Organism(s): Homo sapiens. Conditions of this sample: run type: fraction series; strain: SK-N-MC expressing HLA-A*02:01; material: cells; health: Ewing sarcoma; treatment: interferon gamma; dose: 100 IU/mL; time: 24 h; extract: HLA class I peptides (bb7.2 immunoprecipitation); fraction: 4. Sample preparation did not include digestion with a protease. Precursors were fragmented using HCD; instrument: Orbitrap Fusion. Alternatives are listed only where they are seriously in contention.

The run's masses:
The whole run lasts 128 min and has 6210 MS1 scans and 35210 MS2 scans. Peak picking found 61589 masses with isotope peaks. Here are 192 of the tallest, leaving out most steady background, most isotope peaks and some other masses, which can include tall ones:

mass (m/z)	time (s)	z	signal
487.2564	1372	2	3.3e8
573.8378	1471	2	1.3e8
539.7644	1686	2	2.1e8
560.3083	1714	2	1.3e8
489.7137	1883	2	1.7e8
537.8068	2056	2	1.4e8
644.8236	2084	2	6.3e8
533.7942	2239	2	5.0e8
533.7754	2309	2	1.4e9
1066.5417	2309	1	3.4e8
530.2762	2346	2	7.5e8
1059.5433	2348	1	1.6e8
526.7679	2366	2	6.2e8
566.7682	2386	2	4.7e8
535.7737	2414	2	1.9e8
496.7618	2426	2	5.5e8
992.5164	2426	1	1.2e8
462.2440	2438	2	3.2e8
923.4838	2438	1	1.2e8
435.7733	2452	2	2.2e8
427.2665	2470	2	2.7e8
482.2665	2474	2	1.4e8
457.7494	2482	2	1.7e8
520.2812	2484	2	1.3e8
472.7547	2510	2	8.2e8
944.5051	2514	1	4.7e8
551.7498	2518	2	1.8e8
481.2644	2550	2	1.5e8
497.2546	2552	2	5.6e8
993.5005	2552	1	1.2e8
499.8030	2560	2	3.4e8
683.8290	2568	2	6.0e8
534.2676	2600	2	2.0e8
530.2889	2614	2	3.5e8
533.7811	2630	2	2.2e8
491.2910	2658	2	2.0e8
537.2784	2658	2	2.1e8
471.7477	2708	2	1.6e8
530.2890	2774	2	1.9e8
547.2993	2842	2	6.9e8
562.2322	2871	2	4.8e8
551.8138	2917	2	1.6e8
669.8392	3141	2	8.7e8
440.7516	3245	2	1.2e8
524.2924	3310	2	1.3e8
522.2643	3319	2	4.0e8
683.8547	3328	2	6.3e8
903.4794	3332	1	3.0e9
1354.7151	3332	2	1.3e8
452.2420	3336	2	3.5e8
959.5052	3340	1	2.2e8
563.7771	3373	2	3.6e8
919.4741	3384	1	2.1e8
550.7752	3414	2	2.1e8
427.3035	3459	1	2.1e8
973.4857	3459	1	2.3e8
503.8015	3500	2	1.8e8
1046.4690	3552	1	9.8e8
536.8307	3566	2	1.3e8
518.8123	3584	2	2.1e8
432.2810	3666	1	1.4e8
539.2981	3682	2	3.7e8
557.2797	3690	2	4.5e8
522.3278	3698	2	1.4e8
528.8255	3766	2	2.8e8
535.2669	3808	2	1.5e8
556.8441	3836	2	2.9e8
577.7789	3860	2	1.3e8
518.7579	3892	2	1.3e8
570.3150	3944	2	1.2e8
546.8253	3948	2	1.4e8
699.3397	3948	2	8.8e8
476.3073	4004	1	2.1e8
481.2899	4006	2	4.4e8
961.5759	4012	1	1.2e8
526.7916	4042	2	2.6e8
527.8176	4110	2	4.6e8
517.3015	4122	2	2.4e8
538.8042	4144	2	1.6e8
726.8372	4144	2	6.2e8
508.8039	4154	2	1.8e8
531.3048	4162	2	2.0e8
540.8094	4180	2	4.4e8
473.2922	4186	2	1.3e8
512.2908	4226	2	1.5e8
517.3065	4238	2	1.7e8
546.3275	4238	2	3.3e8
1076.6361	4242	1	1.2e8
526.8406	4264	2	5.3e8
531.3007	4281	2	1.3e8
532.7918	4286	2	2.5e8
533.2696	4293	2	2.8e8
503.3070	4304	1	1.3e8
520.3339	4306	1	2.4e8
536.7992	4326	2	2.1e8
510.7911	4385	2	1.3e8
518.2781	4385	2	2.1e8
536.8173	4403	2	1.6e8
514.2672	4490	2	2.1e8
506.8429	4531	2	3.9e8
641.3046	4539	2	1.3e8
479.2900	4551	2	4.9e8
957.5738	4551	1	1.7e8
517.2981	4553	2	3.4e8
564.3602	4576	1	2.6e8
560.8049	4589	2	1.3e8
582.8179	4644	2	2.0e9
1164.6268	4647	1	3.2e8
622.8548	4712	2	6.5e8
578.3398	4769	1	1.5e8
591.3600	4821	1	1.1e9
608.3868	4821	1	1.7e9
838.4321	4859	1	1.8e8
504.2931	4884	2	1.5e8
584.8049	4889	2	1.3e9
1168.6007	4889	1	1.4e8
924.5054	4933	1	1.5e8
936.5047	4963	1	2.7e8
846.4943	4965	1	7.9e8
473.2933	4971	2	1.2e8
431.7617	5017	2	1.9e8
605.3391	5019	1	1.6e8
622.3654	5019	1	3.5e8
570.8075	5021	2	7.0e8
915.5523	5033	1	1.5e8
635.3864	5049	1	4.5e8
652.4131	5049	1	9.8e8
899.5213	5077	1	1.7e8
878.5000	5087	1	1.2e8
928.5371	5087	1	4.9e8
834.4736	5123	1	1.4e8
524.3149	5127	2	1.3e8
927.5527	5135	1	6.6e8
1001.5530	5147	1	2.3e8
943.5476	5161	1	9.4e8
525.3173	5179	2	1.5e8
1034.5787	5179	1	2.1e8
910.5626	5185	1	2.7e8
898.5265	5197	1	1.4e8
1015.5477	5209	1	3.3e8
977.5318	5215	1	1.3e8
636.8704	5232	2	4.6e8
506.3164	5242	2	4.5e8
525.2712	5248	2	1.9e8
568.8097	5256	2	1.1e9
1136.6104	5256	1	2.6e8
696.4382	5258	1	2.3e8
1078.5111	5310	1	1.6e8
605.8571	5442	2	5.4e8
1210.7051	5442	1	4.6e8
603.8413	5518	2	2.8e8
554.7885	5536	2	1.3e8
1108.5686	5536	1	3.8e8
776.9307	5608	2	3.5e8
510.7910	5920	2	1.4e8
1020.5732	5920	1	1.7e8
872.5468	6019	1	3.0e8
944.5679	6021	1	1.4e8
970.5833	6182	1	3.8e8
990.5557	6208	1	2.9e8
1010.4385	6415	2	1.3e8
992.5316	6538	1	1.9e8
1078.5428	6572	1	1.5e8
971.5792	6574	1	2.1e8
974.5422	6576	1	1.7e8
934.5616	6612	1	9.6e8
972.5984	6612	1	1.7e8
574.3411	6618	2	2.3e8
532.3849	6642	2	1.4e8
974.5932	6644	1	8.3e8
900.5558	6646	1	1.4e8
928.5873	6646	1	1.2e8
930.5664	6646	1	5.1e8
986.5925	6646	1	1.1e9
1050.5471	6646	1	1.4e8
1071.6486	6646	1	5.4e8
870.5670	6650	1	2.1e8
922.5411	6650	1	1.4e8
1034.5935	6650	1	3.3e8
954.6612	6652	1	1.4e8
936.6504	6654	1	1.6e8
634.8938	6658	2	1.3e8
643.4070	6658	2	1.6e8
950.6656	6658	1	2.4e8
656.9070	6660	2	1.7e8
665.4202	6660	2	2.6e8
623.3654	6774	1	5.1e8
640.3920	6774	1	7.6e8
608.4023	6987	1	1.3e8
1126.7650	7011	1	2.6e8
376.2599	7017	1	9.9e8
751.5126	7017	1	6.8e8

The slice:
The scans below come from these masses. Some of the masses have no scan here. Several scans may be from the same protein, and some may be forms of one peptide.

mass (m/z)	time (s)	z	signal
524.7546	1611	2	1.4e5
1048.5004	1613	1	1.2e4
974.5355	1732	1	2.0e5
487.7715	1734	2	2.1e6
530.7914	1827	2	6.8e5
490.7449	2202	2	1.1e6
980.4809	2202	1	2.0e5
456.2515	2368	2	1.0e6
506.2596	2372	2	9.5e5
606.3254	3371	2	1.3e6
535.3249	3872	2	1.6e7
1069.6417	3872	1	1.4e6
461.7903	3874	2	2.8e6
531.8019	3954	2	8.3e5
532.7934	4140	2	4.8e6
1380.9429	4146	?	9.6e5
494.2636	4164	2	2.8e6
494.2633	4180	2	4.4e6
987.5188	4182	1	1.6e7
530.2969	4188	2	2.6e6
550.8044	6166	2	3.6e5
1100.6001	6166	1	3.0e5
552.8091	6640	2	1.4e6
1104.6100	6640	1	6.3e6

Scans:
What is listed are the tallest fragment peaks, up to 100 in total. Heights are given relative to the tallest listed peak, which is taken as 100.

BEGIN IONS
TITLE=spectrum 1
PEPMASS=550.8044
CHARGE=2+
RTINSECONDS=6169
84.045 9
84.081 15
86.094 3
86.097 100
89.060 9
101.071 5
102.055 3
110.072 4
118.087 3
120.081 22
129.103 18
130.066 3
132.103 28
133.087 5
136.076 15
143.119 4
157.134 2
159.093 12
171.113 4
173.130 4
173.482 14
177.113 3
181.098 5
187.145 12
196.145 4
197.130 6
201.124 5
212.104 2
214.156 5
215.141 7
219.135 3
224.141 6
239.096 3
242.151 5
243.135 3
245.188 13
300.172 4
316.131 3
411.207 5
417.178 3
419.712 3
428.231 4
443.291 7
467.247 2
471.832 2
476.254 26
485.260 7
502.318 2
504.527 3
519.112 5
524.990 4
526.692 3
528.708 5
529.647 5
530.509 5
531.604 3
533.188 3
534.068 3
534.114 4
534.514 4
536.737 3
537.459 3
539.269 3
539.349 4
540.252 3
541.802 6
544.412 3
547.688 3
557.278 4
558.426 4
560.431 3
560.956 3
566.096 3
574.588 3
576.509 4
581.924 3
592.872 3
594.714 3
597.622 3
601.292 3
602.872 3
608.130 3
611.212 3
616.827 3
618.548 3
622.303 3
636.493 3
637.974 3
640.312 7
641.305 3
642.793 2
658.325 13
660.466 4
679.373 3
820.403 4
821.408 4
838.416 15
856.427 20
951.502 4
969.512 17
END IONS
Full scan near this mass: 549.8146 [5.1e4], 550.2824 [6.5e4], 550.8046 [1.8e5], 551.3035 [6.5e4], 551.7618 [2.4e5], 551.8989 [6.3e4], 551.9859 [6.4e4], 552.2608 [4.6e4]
Interpretation: QLWETPTLL (near certain, 99%)
From: Lipase maturation factor 2 (LMF2, Q9BU23)
Assigned peaks: {"immonium E-H2O": 84.045, "immonium L/I": 86.097, "a1": 101.071, "immonium E": 102.055, "y1": 132.103, "immonium W": 159.093, "int TL-CO": 187.145, "int TL-H2O": 197.130, "a2": 214.156, "int TL": 215.141, "b2-H2O": 224.141, "b2": 242.151, "y2": 245.188, "int LW": 300.172, "int WE": 316.131, "b3-NH3": 411.207, "int WET": 417.178, "b3": 428.231, "y4": 443.291, "b4-H2O": 539.269, "b4-NH3": 540.252, "precursor-H2O++": 541.802, "b4": 557.278, "b5-H2O": 640.312, "b5-NH3": 641.305, "b5": 658.325, "b7-H2O": 838.416, "b7": 856.427, "b8-H2O": 951.502, "b8": 969.512}

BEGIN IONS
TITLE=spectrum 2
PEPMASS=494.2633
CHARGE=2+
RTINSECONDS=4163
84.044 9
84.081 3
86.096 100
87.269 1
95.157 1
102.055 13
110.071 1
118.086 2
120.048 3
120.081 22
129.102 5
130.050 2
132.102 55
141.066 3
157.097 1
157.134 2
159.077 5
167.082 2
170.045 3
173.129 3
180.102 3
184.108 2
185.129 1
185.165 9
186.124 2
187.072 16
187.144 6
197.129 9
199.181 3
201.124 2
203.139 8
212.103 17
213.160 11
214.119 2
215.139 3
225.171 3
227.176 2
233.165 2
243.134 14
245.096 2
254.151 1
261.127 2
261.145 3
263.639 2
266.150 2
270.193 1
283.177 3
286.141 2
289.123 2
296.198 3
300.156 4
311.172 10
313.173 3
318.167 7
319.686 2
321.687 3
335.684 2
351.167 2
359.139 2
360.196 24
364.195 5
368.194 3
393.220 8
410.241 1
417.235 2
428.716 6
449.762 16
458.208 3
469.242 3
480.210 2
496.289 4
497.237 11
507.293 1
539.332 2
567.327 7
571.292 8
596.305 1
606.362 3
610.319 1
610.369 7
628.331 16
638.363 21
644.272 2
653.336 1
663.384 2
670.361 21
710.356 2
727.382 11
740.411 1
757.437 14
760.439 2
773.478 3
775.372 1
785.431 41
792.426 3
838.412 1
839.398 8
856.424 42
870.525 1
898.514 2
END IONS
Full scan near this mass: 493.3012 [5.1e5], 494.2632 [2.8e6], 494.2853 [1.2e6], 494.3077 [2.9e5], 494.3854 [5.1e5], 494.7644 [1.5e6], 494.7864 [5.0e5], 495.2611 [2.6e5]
Interpretation: VLM[+15.9949]PNVGEI (near certain, 99%)
From: Asparagine--tRNA ligase, cytoplasmic (NARS1, O43776)
Assigned peaks: {"immonium E-H2O": 84.044, "immonium L/I": 86.096, "immonium E": 102.055, "int VG-CO": 129.102, "y1": 132.102, "int VG": 157.097, "int GE-CO": 159.077, "int PN-CO": 184.108, "a2": 185.165, "int NV-CO": 186.124, "int GE": 187.072, "int PN": 212.103, "b2": 213.160, "int NV": 214.119, "y2-H2O": 243.134, "int M[+15.9949]P": 245.096, "int LM[+15.9949]": 261.127, "y2": 261.145, "int VGE": 286.141, "b3-CH4SO": 296.198, "y3-H2O": 300.156, "int PNV": 311.172, "y3": 318.167, "int M[+15.9949]PN": 359.139, "b3": 360.196, "int PNVG": 368.194, "y4": 417.235, "int M[+15.9949]PNV": 458.208, "int PNVGE": 497.237, "b5-CH4SO": 507.293, "b5": 571.292, "b6-CH4SO": 606.362, "y6-H2O": 610.319, "y6": 628.331, "b6-NH3": 653.336, "b7-CH4SO": 663.384, "b6": 670.361, "b7-NH3": 710.356, "b7": 727.382, "y7": 775.372, "b8-CH4SO": 792.426, "b8-H2O": 838.412, "b8-NH3": 839.398, "b8": 856.424}
Probably mixed in: RLPEAAFLA/2 at m/z 494.29, with y2 203.139, b2 270.193, b4 496.289, b5 567.327, b6 638.363, b7 785.431, b8 898.514

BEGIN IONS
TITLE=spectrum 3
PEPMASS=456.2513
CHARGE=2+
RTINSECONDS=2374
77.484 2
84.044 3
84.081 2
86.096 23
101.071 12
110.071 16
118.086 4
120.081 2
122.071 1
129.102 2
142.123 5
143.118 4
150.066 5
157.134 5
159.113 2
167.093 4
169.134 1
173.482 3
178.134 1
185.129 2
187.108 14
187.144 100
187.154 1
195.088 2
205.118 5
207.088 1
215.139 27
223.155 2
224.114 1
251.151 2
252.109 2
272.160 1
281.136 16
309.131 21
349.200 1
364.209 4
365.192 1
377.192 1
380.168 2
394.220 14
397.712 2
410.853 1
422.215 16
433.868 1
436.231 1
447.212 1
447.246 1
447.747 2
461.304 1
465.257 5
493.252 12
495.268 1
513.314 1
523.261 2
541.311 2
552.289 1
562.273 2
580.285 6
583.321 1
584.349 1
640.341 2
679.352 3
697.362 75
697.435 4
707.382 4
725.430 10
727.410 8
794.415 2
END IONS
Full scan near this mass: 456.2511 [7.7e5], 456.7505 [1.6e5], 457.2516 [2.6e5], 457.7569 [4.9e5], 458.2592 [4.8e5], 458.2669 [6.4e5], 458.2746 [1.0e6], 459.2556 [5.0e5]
Interpretation: TIGGGHIASV (near certain, 99%)
From: Kinesin-like protein KIF27 (KIF27, Q86VH2)
Assigned peaks: {"immonium L/I": 86.096, "immonium H": 110.071, "y1": 118.086, "int IA-CO": 157.134, "int GH-CO": 167.093, "int IA": 185.129, "y2-H2O": 187.108, "a2": 187.144, "int GH": 195.088, "y2": 205.118, "b2": 215.139, "int HI-CO": 223.155, "int HI": 251.151, "int GGH": 252.109, "b3": 272.160, "int GGGH": 309.131, "int GGHI": 365.192, "b9++": 397.712, "precursor-H2O++": 447.246, "a6": 495.268, "b6": 523.261, "y6": 583.321, "y7": 640.341, "y8-H2O": 679.352, "y8": 697.362, "b8": 707.382, "b9": 794.415}

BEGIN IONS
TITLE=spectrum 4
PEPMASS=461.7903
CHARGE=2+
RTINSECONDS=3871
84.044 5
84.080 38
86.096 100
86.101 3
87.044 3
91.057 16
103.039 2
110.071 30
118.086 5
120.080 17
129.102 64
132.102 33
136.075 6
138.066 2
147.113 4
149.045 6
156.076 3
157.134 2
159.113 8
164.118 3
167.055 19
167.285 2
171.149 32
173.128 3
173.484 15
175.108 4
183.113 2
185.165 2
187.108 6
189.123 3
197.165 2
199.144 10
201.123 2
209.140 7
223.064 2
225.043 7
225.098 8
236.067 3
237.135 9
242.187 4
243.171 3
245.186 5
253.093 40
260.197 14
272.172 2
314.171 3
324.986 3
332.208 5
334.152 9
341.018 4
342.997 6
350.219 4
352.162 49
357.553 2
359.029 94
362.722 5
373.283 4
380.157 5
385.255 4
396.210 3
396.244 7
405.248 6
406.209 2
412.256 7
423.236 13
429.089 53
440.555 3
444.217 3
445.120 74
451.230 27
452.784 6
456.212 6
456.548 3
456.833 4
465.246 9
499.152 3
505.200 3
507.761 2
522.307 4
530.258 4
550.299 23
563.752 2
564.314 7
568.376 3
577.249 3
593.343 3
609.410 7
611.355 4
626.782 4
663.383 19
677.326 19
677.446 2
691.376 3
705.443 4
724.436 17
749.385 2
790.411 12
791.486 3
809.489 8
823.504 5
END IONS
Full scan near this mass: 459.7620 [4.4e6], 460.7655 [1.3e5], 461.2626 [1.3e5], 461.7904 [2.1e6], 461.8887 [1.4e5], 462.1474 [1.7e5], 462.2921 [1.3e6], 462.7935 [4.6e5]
Interpretation: VVDHVIKI (near certain, 99%)
From: Ubiquitin carboxyl-terminal hydrolase 48 (USP48, Q86UV5)
Assigned peaks: {"immonium K-NH3": 84.080, "immonium L/I": 86.096, "immonium H": 110.071, "y1": 132.102, "a2": 171.149, "b2": 199.144, "y2-H2O": 242.187, "y2-NH3": 243.171, "y2": 260.197, "b3": 314.171, "int HVI": 350.219, "int VDH": 352.162, "y6++": 362.722, "y3": 373.283, "b7++": 396.244, "y7++": 412.256, "a4": 423.236, "b4": 451.230, "precursor-H2O++": 452.784, "int DHVI": 465.246, "a5": 522.307, "b5": 550.299, "y5": 609.410, "b6": 663.383, "y6": 724.436, "b7": 791.486, "y7": 823.504}

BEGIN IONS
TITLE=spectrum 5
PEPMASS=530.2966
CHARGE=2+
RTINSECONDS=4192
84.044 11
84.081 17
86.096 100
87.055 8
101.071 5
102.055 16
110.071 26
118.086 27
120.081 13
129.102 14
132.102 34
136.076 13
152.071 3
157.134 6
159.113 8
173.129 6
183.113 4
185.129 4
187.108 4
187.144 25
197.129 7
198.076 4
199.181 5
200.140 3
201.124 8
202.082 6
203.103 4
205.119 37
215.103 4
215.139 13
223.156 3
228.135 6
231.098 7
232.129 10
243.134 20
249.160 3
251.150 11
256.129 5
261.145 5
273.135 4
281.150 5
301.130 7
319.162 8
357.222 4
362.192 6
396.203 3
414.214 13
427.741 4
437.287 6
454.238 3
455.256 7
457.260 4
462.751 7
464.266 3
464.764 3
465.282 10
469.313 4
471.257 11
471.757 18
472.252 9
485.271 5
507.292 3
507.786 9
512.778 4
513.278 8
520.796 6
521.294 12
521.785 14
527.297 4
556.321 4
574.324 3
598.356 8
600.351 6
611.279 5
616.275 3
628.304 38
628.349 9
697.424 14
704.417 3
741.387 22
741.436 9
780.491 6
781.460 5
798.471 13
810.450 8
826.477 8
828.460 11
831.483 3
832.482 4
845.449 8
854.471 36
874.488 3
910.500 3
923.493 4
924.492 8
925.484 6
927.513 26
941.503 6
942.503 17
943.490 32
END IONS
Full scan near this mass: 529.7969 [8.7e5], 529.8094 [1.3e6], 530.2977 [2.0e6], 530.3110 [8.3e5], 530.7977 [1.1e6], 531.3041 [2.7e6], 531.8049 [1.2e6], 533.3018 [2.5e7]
Interpretation: TLLHYISNV (near certain, 99%)
From: Formin-like protein 2 (FMNL2, Q96PY5)
Assigned peaks: {"immonium L/I": 86.096, "immonium N": 87.055, "immonium H": 110.071, "y1": 118.086, "immonium Y": 136.076, "a2": 187.144, "b2-H2O": 197.129, "y2-NH3": 215.103, "b2": 215.139, "y2": 232.129, "y3": 319.162, "int LHY": 414.214, "a4": 437.287, "b8-H2O++": 462.751, "b4": 465.282, "y8-NH3++": 471.257, "b8++": 471.757, "precursor-H2O++": 521.294, "precursor-NH3++": 521.785, "int LLHY": 527.297, "a5": 600.351, "b5": 628.349, "b6": 741.436, "b7-H2O": 810.450, "b7": 828.460, "y7": 845.449, "b8-H2O": 924.492, "b8-NH3": 925.484, "y8-NH3": 941.503, "b8": 942.503}
Probably mixed in: KLNLEVTEL/2 at m/z 529.81, with y1 132.102, y2 261.145, y3 362.192, b4 469.313, b5 598.356, b6 697.424, b7 798.471, b8 927.513

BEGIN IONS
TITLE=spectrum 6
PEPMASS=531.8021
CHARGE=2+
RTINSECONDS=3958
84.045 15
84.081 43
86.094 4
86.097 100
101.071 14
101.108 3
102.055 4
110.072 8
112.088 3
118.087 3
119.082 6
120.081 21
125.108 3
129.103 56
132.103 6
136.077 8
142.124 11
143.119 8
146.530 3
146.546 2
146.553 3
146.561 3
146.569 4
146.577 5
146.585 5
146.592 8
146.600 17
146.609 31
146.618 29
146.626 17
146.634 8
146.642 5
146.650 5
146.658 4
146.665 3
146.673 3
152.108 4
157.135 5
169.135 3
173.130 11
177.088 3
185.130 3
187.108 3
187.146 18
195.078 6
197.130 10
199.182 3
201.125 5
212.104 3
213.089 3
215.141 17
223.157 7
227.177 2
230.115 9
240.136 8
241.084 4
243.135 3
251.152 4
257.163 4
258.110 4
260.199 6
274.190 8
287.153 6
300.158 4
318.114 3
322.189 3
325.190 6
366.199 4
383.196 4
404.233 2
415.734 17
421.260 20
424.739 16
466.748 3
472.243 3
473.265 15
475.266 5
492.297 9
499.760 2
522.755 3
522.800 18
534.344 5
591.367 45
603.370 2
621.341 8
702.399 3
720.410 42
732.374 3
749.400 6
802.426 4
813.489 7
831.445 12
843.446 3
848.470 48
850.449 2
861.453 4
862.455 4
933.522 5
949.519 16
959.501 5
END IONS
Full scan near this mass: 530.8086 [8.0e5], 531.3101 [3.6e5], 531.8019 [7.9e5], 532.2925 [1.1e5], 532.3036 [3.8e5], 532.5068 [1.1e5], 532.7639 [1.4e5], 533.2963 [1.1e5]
Interpretation: LTQEGLFRV (near certain, 99%)
From: Protein FAM13A (FAM13A, O94988)
Assigned peaks: {"immonium E-H2O": 84.045, "immonium L/I": 86.097, "immonium Q": 101.071, "immonium E": 102.055, "immonium R-NH3": 112.088, "y1": 118.087, "immonium F": 120.081, "a2": 187.146, "b2-H2O": 197.130, "int TQ-H2O": 212.104, "b2": 215.141, "int TQ": 230.115, "y2-NH3": 257.163, "int QE": 258.110, "y2": 274.190, "int EGL": 300.158, "b3-H2O": 325.190, "y3-NH3": 404.233, "y7-H2O++": 415.734, "y3": 421.260, "y7++": 424.739, "y8-NH3++": 466.748, "b4": 472.243, "b8++": 473.265, "y8++": 475.266, "precursor-H2O++": 522.800, "y4": 534.344, "y5": 591.367, "y6-H2O": 702.399, "y6": 720.410, "y7-NH3": 831.445, "y7": 848.470, "y8": 949.519}

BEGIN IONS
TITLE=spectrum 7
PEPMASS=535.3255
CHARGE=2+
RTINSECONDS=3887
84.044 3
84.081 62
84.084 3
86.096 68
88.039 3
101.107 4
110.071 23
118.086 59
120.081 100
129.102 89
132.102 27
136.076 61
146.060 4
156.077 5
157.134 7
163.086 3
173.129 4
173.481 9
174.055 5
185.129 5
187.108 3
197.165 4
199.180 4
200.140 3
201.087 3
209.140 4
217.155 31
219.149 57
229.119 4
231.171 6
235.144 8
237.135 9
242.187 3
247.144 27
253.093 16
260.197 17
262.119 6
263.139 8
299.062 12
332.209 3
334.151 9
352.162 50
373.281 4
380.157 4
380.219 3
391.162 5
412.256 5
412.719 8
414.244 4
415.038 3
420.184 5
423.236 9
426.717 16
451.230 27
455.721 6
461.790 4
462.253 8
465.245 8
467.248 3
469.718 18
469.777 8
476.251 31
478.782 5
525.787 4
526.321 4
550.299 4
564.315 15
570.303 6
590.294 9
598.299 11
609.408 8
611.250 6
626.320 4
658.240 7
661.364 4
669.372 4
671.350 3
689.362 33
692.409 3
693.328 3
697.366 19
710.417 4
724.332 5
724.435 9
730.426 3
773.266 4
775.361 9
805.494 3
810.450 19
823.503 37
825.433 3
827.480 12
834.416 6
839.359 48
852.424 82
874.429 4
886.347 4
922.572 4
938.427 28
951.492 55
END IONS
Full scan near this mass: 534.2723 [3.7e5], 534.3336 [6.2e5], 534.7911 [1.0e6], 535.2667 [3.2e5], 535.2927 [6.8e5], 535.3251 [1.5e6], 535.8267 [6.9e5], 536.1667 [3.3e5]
Against scan 4, this peptide measures about 147.07 Da heavier. Recurring here: that scan's y1, y2, y3, y5, y6, y7 and y7++. Shifted by that mass, divided by the ion's charge: scan 4's b4 to 598.299 (b5 here), b5 to 697.366 (b6 here), b6 to 810.450 (b7 here), b7++ to 469.777 (b8++ here).
Interpretation: FVVDHVIKI (near certain, 99%)
From: Ubiquitin carboxyl-terminal hydrolase 48 (USP48, Q86UV5)
Assigned peaks: {"immonium K-NH3": 84.081, "immonium L/I": 86.096, "immonium D": 88.039, "immonium K": 101.107, "immonium H": 110.071, "immonium F": 120.081, "y1": 132.102, "a2": 219.149, "y2-H2O": 242.187, "b2": 247.144, "y2": 260.197, "int VDH": 352.162, "y3": 373.281, "y7++": 412.256, "int VVDH": 451.230, "y8++": 461.790, "int DHVI": 465.245, "b8++": 469.777, "precursor-H2O++": 526.321, "a5": 570.303, "b5": 598.299, "y5": 609.408, "a6": 669.372, "b6": 697.366, "y6": 724.435, "y7-H2O": 805.494, "b7": 810.450, "y7": 823.503, "y8": 922.572}
Probably mixed in: KM[+15.9949]YGDLDVL/2 at m/z 535.27, with y2 231.171, b5 611.250, b6 724.332, b7 839.359, b8 938.427

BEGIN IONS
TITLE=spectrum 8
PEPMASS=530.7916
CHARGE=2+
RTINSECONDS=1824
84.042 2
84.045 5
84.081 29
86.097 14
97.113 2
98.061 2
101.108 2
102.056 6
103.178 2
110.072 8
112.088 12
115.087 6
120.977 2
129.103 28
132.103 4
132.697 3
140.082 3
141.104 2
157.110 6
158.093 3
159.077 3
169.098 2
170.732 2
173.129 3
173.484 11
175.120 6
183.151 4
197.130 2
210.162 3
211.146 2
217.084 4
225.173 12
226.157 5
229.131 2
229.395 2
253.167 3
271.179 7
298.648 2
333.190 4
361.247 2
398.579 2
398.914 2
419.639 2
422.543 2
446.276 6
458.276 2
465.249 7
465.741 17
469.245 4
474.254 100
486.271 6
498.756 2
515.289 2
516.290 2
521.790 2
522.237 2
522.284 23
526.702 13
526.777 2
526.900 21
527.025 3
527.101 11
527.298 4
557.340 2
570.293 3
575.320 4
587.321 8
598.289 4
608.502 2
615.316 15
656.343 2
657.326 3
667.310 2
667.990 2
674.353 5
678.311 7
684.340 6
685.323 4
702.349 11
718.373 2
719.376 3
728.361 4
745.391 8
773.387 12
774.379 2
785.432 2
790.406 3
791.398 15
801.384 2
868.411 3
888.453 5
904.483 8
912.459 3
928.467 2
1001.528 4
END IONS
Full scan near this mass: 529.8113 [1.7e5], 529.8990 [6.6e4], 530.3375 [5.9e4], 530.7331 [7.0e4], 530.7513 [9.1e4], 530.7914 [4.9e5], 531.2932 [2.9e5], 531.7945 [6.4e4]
Interpretation: no peptide assigned

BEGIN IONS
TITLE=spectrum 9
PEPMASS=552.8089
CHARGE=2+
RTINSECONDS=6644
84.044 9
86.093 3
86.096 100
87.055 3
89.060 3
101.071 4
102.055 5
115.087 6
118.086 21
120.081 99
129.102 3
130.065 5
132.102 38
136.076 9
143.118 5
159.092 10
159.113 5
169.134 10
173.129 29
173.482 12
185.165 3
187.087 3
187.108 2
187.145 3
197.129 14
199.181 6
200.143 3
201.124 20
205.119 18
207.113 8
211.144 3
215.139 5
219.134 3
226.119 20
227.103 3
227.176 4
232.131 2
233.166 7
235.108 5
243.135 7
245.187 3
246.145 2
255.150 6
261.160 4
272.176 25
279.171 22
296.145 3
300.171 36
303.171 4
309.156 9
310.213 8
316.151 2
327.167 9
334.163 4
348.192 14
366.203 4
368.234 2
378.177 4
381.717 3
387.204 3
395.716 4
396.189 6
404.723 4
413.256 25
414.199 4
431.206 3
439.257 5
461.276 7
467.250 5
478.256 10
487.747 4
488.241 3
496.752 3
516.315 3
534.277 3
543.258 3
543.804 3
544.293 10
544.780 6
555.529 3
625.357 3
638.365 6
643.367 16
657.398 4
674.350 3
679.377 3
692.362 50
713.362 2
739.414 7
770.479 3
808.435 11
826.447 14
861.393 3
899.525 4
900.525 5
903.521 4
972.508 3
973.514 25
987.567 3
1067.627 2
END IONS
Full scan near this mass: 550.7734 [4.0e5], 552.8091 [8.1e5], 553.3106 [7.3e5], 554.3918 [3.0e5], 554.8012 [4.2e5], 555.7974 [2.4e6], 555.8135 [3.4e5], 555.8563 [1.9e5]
Interpretation: WLIPQTSFL (near certain, 99%)
From: Rhomboid domain-containing protein 2 (RHBDD2, Q6NTF9)
Assigned peaks: {"immonium Q-NH3": 84.044, "immonium L/I": 86.096, "immonium Q": 101.071, "immonium F": 120.081, "y1": 132.102, "immonium W": 159.092, "int LI-CO": 199.181, "int SF-CO": 207.113, "int IP": 211.144, "int PQ": 226.119, "int LI": 227.176, "int SF": 235.108, "y2-H2O": 261.160, "a2": 272.176, "y2": 279.171, "b2": 300.171, "int PQT-H2O": 309.156, "int PQT": 327.167, "y3-H2O": 348.192, "y3": 366.203, "b3": 413.256, "int PQTS": 414.199, "y4": 467.250, "precursor-H2O++": 543.804, "precursor-NH3++": 544.293, "b5": 638.365, "y6-H2O": 674.350, "y6": 692.362, "b6": 739.414, "b7-H2O": 808.435, "b7": 826.447, "y8-H2O": 900.525, "b8": 973.514}

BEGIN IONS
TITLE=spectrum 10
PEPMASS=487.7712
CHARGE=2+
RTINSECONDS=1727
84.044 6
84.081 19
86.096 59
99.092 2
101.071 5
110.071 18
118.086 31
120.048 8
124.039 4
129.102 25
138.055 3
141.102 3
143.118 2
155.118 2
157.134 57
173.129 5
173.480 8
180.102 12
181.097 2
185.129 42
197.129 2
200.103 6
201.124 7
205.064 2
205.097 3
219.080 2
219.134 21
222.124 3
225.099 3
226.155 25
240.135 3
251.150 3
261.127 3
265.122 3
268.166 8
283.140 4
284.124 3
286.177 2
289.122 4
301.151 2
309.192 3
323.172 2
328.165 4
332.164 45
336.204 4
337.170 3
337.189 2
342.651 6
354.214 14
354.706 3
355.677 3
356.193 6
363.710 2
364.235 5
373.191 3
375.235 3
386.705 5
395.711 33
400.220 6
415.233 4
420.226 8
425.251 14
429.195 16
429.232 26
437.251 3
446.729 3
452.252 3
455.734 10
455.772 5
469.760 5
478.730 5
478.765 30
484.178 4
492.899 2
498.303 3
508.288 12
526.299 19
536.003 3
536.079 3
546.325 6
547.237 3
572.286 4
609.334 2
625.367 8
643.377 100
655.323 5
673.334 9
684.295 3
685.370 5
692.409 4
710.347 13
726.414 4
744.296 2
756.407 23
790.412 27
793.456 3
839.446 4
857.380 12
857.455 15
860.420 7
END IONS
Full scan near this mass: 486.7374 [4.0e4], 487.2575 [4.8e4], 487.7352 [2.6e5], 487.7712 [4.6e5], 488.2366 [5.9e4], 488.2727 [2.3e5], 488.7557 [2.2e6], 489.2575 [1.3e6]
Interpretation: ALM[+15.9949]PKQATV (near certain, 99%)
From: HEAT repeat-containing protein 5B (HEATR5B, Q9P2D3)
Assigned peaks: {"immonium Q-NH3": 84.044, "immonium K-NH3": 84.081, "immonium L/I": 86.096, "immonium Q": 101.071, "y1": 118.086, "a2": 157.134, "b2": 185.129, "int QA": 200.103, "y2-H2O": 201.124, "y2": 219.134, "int PK": 226.155, "int LM[+15.9949]": 261.127, "b3-CH4SO": 268.166, "int QAT-H2O": 283.140, "int QAT": 301.151, "b3": 332.164, "int PKQ": 354.214, "y7-CH4SO++": 363.710, "int M[+15.9949]PK": 373.191, "y7-H2O++": 386.705, "y7++": 395.711, "y4-H2O": 400.220, "b8-H2O++": 420.226, "int PKQA": 425.251, "b8++": 429.232, "y8++": 452.252, "precursor-CH4SO++": 455.772, "precursor-H2O++": 478.765, "int PKQAT": 526.299, "y5": 546.325, "y6-H2O": 625.367, "y6": 643.377, "b6": 685.370, "b7-CH4SO": 692.409, "y7-CH4SO": 726.414, "b7": 756.407, "y7": 790.412, "b8-CH4SO": 793.456, "b8-H2O": 839.446, "b8": 857.455}

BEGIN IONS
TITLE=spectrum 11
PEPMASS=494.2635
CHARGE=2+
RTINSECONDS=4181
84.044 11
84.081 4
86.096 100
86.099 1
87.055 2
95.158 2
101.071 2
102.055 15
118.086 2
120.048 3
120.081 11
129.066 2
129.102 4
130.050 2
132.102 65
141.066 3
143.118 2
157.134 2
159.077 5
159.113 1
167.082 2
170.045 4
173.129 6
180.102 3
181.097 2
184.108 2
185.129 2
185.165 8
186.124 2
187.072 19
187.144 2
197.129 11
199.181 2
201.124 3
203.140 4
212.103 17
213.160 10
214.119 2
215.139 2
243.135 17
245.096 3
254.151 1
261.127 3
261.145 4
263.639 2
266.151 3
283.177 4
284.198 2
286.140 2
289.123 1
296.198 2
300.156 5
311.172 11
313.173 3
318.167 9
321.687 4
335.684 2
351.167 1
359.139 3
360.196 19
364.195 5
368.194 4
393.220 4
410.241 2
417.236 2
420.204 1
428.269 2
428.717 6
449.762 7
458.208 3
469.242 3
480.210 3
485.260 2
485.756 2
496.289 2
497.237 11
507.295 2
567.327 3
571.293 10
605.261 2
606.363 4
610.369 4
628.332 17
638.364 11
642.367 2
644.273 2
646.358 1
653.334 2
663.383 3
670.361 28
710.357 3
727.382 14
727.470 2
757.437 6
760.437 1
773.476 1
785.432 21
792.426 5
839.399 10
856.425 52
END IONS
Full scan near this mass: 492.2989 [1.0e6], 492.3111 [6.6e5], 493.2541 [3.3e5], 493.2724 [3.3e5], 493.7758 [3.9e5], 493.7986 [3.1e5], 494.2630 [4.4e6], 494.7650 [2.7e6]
Same precursor as scan 2 and at about the same time. Shared peaks include that scan's b6, b7, b8, y1, y2, y3, y4 and y6.
Interpretation: VLM[+15.9949]PNVGEI (near certain, 99%)
From: Asparagine--tRNA ligase, cytoplasmic (NARS1, O43776)
Assigned peaks: {"immonium E-H2O": 84.044, "immonium L/I": 86.096, "immonium N": 87.055, "immonium E": 102.055, "y1": 132.102, "int GE-CO": 159.077, "int PN-CO": 184.108, "a2": 185.165, "int NV-CO": 186.124, "int GE": 187.072, "int PN": 212.103, "b2": 213.160, "int NV": 214.119, "y2-H2O": 243.135, "int M[+15.9949]P": 245.096, "int LM[+15.9949]": 261.127, "y2": 261.145, "int VGE": 286.140, "b3-CH4SO": 296.198, "y3-H2O": 300.156, "int PNV": 311.172, "y3": 318.167, "int M[+15.9949]PN": 359.139, "b3": 360.196, "int PNVG": 368.194, "y4": 417.236, "int M[+15.9949]PNV": 458.208, "precursor-H2O++": 485.260, "int PNVGE": 497.237, "b5-CH4SO": 507.295, "b5": 571.293, "b6-CH4SO": 606.363, "y6": 628.332, "a6": 642.367, "b6-NH3": 653.334, "b7-CH4SO": 663.383, "b6": 670.361, "b7-NH3": 710.357, "b7": 727.382, "b8-CH4SO": 792.426, "b8-NH3": 839.399, "b8": 856.425}
Probably mixed in: RLPEAAFLA/2 at m/z 494.29, with y2 203.140, b4 496.289, b5 567.327, b6 638.364, b7 785.432

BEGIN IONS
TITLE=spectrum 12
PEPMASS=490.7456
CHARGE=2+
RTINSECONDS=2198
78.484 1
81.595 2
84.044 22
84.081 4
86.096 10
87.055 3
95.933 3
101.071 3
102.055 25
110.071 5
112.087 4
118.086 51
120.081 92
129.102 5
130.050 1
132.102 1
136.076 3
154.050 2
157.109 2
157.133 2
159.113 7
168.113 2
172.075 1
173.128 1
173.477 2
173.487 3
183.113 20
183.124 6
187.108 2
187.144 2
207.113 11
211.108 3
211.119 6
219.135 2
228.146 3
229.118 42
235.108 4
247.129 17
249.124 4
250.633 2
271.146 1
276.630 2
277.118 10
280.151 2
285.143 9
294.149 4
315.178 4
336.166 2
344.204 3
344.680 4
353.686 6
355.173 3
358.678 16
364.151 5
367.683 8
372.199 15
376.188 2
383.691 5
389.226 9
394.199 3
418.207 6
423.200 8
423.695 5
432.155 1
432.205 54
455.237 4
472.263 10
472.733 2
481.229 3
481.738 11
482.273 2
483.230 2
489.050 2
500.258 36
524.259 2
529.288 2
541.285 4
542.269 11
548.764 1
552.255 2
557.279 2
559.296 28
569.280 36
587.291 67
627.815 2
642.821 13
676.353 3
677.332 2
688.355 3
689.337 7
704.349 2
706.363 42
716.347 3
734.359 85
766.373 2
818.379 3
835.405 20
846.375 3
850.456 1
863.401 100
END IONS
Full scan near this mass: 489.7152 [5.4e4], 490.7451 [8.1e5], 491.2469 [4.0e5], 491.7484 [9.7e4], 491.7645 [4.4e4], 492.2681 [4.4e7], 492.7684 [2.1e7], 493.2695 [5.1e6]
Interpretation: RASGQSFEV (near certain, 99%)
From: Stathmin-3 (STMN3, Q9NZ72)
Assigned peaks: {"immonium E-H2O": 84.044, "immonium Q": 101.071, "immonium E": 102.055, "immonium R-NH3": 112.087, "y1": 118.086, "immonium F": 120.081, "int SF-CO": 207.113, "b2-NH3": 211.119, "b2": 228.146, "y2-H2O": 229.118, "int SF": 235.108, "y2": 247.129, "int FE-CO": 249.124, "b5++": 250.633, "int FE": 277.118, "b6-H2O++": 285.143, "b6++": 294.149, "b3": 315.178, "a4": 344.204, "b4-NH3": 355.173, "b7-H2O++": 358.678, "int SFE": 364.151, "b7++": 367.683, "b4": 372.199, "y3-H2O": 376.188, "y3": 394.199, "b8-H2O++": 423.200, "b8-NH3++": 423.695, "b8++": 432.205, "a5": 472.263, "y4": 481.229, "precursor-H2O++": 481.738, "b5-NH3": 483.230, "b5": 500.258, "a6": 559.296, "b6-H2O": 569.280, "b6": 587.291, "a7": 706.363, "b7-H2O": 716.347, "b7": 734.359, "a8": 835.405, "b8-NH3": 846.375, "b8": 863.401}

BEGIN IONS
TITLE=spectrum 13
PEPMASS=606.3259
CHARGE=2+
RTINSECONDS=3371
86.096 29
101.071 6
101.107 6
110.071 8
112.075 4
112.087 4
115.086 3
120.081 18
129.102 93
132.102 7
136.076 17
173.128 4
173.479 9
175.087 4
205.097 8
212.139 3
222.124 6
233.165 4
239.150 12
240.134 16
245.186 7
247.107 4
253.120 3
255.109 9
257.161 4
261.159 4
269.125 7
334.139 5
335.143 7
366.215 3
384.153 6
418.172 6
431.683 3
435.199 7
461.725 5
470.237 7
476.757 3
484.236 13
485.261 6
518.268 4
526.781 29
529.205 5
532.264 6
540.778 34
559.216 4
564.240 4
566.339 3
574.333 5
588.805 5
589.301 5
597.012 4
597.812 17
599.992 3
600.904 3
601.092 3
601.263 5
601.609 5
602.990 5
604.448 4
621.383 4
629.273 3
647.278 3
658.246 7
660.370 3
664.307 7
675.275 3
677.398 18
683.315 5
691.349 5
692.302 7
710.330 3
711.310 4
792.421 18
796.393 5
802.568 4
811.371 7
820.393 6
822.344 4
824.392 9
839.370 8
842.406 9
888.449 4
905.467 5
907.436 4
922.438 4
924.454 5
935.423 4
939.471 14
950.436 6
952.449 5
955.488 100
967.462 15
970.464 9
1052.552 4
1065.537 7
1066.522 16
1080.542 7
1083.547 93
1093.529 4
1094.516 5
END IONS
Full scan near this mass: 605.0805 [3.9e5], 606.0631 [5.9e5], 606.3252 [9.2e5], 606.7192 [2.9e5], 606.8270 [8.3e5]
Interpretation: KQYDREFLL (near certain, 99%)
From: Eukaryotic translation initiation factor 4 gamma 3 (EIF4G3, O43432)
Assigned peaks: {"immonium L/I": 86.096, "immonium Q": 101.071, "a1": 101.107, "immonium R-NH3": 112.087, "immonium F": 120.081, "y1": 132.102, "immonium Y": 136.076, "int FL-CO": 233.165, "b2-H2O": 239.150, "b2-NH3": 240.134, "y2": 245.186, "b2": 257.161, "int FL": 261.159, "int YDR": 435.199, "b7++": 484.236, "b8-NH3++": 532.264, "b8++": 540.778, "int YDRE": 564.240, "precursor-NH3++": 597.812, "y5-NH3": 660.370, "y5": 677.398, "b5": 691.349, "y6": 792.421, "b6": 820.393, "a7": 939.471, "b7-NH3": 950.436, "y7": 955.488, "b7": 967.462, "a8": 1052.552, "y8-H2O": 1065.537, "y8-NH3": 1066.522, "b8": 1080.542, "y8": 1083.547}

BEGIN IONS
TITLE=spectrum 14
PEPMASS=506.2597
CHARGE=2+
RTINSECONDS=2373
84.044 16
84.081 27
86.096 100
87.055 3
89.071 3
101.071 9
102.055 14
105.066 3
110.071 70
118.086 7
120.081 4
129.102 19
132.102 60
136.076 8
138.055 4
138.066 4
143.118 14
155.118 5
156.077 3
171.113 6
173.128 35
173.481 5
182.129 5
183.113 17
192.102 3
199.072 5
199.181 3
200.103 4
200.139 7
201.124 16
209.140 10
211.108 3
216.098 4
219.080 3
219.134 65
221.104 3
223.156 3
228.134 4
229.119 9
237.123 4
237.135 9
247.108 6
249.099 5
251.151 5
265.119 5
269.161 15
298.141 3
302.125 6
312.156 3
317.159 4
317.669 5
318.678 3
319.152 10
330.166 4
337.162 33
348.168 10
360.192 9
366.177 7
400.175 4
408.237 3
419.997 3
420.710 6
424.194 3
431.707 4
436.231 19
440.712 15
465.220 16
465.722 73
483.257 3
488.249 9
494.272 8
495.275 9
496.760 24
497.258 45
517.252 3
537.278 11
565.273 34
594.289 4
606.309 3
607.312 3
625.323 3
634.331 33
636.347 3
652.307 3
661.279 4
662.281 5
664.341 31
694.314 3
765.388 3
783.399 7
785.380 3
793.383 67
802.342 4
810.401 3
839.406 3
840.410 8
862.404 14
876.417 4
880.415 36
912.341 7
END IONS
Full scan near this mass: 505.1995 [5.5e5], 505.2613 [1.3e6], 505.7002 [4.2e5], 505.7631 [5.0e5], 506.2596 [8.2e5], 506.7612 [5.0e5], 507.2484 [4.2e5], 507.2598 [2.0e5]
Interpretation: AQHVEVESI (near certain, 99%)
From: WW domain-binding protein 11 (WBP11, Q9Y2W2)
Assigned peaks: {"immonium E-H2O": 84.044, "immonium L/I": 86.096, "immonium Q": 101.071, "immonium E": 102.055, "immonium H": 110.071, "y1": 132.102, "b2": 200.103, "y2-H2O": 201.124, "int HV-CO": 209.140, "int VE-H2O": 211.108, "y2": 219.134, "int VE": 229.119, "int HV": 237.135, "b3-H2O": 319.152, "y3-H2O": 330.166, "b3": 337.162, "int HVE-H2O": 348.168, "int HVE": 366.177, "a4": 408.237, "b8-H2O++": 431.707, "b4": 436.231, "b8++": 440.712, "precursor-H2O++": 497.258, "a5": 537.278, "b5": 565.273, "a6": 636.347, "b6": 664.341, "a7": 765.388, "b7": 793.383, "b8-H2O": 862.404, "b8": 880.415}

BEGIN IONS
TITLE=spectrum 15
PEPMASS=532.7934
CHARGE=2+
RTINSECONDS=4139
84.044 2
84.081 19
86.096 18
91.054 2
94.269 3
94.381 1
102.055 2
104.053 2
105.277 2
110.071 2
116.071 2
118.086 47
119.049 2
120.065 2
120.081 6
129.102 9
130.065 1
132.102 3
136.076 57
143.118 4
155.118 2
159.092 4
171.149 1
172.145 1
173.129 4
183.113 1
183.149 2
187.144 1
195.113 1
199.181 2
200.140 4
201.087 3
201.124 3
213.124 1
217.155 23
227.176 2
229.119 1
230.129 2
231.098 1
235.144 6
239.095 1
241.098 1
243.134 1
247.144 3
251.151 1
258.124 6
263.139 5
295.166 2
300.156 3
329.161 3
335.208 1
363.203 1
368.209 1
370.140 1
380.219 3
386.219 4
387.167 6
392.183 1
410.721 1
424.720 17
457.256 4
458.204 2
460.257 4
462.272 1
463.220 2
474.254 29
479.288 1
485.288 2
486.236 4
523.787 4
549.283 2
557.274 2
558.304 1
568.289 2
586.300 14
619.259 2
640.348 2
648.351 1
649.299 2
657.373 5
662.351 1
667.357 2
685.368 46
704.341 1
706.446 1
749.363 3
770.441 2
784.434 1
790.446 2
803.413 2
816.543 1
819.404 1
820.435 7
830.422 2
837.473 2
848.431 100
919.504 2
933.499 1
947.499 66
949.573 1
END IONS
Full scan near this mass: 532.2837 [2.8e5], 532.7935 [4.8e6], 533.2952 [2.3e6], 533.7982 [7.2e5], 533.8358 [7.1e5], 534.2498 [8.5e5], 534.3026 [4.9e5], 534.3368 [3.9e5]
Interpretation: KAWAEVYVV (near certain, 99%)
From: HEAT repeat-containing protein 5B (HEATR5B, Q9P2D3)
Assigned peaks: {"immonium E-H2O": 84.044, "immonium K-NH3": 84.081, "immonium E": 102.055, "y1": 118.086, "immonium Y": 136.076, "immonium W": 159.092, "a2": 172.145, "b2-NH3": 183.113, "b2": 200.140, "int AE": 201.087, "int EV-CO": 201.124, "y2": 217.155, "int EV": 229.119, "int AW-CO": 230.129, "int VY-CO": 235.144, "int AW": 258.124, "int VY": 263.139, "int AEV": 300.156, "int AWA": 329.161, "b3-H2O": 368.209, "y3": 380.219, "b3": 386.219, "int WAE": 387.167, "int EVY": 392.183, "b7++": 424.720, "b4": 457.256, "int AWAE": 458.204, "int AEVY": 463.220, "b8++": 474.254, "y4": 479.288, "int WAEV": 486.236, "precursor-H2O++": 523.787, "a5": 558.304, "b5-H2O": 568.289, "b5": 586.300, "a6": 657.373, "b6-H2O": 667.357, "b6": 685.368, "a7": 820.435, "b7-H2O": 830.422, "b7": 848.431, "a8": 919.504, "b8": 947.499}

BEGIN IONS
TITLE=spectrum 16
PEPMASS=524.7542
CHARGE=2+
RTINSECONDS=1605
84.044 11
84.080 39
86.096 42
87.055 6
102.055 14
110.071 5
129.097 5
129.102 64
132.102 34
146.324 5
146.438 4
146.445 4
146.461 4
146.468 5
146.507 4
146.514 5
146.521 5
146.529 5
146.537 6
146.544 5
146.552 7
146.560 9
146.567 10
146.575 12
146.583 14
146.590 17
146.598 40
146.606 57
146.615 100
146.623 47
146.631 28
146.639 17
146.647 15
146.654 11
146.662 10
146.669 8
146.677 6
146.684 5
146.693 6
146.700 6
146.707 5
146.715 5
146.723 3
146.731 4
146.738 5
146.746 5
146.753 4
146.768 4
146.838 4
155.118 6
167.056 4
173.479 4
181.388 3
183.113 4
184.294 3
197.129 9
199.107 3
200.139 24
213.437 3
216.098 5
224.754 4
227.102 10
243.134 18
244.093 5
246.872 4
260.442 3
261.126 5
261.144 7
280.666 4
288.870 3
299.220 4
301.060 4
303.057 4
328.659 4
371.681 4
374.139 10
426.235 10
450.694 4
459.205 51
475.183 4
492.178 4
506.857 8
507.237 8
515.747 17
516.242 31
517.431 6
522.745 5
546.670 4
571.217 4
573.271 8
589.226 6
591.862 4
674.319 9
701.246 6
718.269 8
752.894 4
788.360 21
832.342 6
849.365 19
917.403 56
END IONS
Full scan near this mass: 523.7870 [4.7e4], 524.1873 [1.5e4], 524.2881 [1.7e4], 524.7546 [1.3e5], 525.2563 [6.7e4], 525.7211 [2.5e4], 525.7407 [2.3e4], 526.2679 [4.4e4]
Interpretation: KAPEM[+15.9949]TNEL (near certain, 99%)
From: Deoxynucleotidyltransferase terminal-interacting protein 2 (DNTTIP2, Q5QJE6)
Assigned peaks: {"immonium E-H2O": 84.044, "immonium K-NH3": 84.080, "immonium L/I": 86.096, "immonium N": 87.055, "immonium E": 102.055, "y1": 132.102, "b2-NH3": 183.113, "b2": 200.139, "y2-H2O": 243.134, "y2": 261.144, "b6-H2O++": 328.659, "int PEM[+15.9949]": 374.139, "b4": 426.235, "b8-NH3++": 450.694, "b8++": 459.205, "int PEM[+15.9949]T": 475.183, "int EM[+15.9949]TN": 492.178, "precursor-H2O++": 515.747, "precursor-NH3++": 516.242, "b5": 573.271, "int PEM[+15.9949]TN": 589.226, "b6": 674.319, "int PEM[+15.9949]TNE": 718.269, "b7": 788.360, "y7-NH3": 832.342, "y7": 849.365, "b8": 917.403}

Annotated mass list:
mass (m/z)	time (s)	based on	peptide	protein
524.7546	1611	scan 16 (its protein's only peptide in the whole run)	KAPEM[+15.9949]TNEL	DNTTIP2 (rests on one peptide)
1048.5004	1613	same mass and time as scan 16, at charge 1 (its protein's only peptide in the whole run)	KAPEM[+15.9949]TNEL	DNTTIP2 (rests on one peptide)
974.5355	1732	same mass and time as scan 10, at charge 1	ALM[+15.9949]PKQATV	HEATR5B
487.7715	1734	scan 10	ALM[+15.9949]PKQATV	HEATR5B
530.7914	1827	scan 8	no label	-
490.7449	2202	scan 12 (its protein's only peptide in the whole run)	RASGQSFEV	STMN3 (rests on one peptide)
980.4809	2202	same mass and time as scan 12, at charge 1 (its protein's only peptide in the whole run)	RASGQSFEV	STMN3 (rests on one peptide)
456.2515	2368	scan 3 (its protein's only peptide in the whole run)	TIGGGHIASV	KIF27 (rests on one peptide)
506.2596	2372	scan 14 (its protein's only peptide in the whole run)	AQHVEVESI	WBP11 (rests on one peptide)
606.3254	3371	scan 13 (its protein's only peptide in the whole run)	KQYDREFLL	EIF4G3 (rests on one peptide)
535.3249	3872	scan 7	FVVDHVIKI	USP48
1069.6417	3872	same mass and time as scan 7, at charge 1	FVVDHVIKI	USP48
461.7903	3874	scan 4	VVDHVIKI	USP48
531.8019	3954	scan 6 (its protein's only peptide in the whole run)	LTQEGLFRV	FAM13A (rests on one peptide)
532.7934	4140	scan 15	KAWAEVYVV	HEATR5B
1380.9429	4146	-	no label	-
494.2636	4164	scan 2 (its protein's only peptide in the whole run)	VLM[+15.9949]PNVGEI	NARS1 (rests on one peptide)
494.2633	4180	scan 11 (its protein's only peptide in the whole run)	VLM[+15.9949]PNVGEI	NARS1 (rests on one peptide)
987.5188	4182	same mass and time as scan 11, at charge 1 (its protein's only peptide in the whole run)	VLM[+15.9949]PNVGEI	NARS1 (rests on one peptide)
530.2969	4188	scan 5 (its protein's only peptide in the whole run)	TLLHYISNV	FMNL2 (rests on one peptide)
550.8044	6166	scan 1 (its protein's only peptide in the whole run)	QLWETPTLL	LMF2 (rests on one peptide)
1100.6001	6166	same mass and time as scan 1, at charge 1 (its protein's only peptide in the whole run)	QLWETPTLL	LMF2 (rests on one peptide)
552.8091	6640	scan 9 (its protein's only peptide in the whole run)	WLIPQTSFL	RHBDD2 (rests on one peptide)
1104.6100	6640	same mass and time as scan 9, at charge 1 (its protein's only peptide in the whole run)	WLIPQTSFL	RHBDD2 (rests on one peptide)

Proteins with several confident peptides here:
- Scans 4 and 7: 2 peptides of Ubiquitin carboxyl-terminal hydrolase 48 (USP48, Q86UV5). These scans cover residues 811-819 of its 1035 residues.
- Scans 10 and 15: 2 peptides of HEAT repeat-containing protein 5B (HEATR5B, Q9P2D3). These scans cover residues 249-257 and 1424-1432 of its 2071 residues.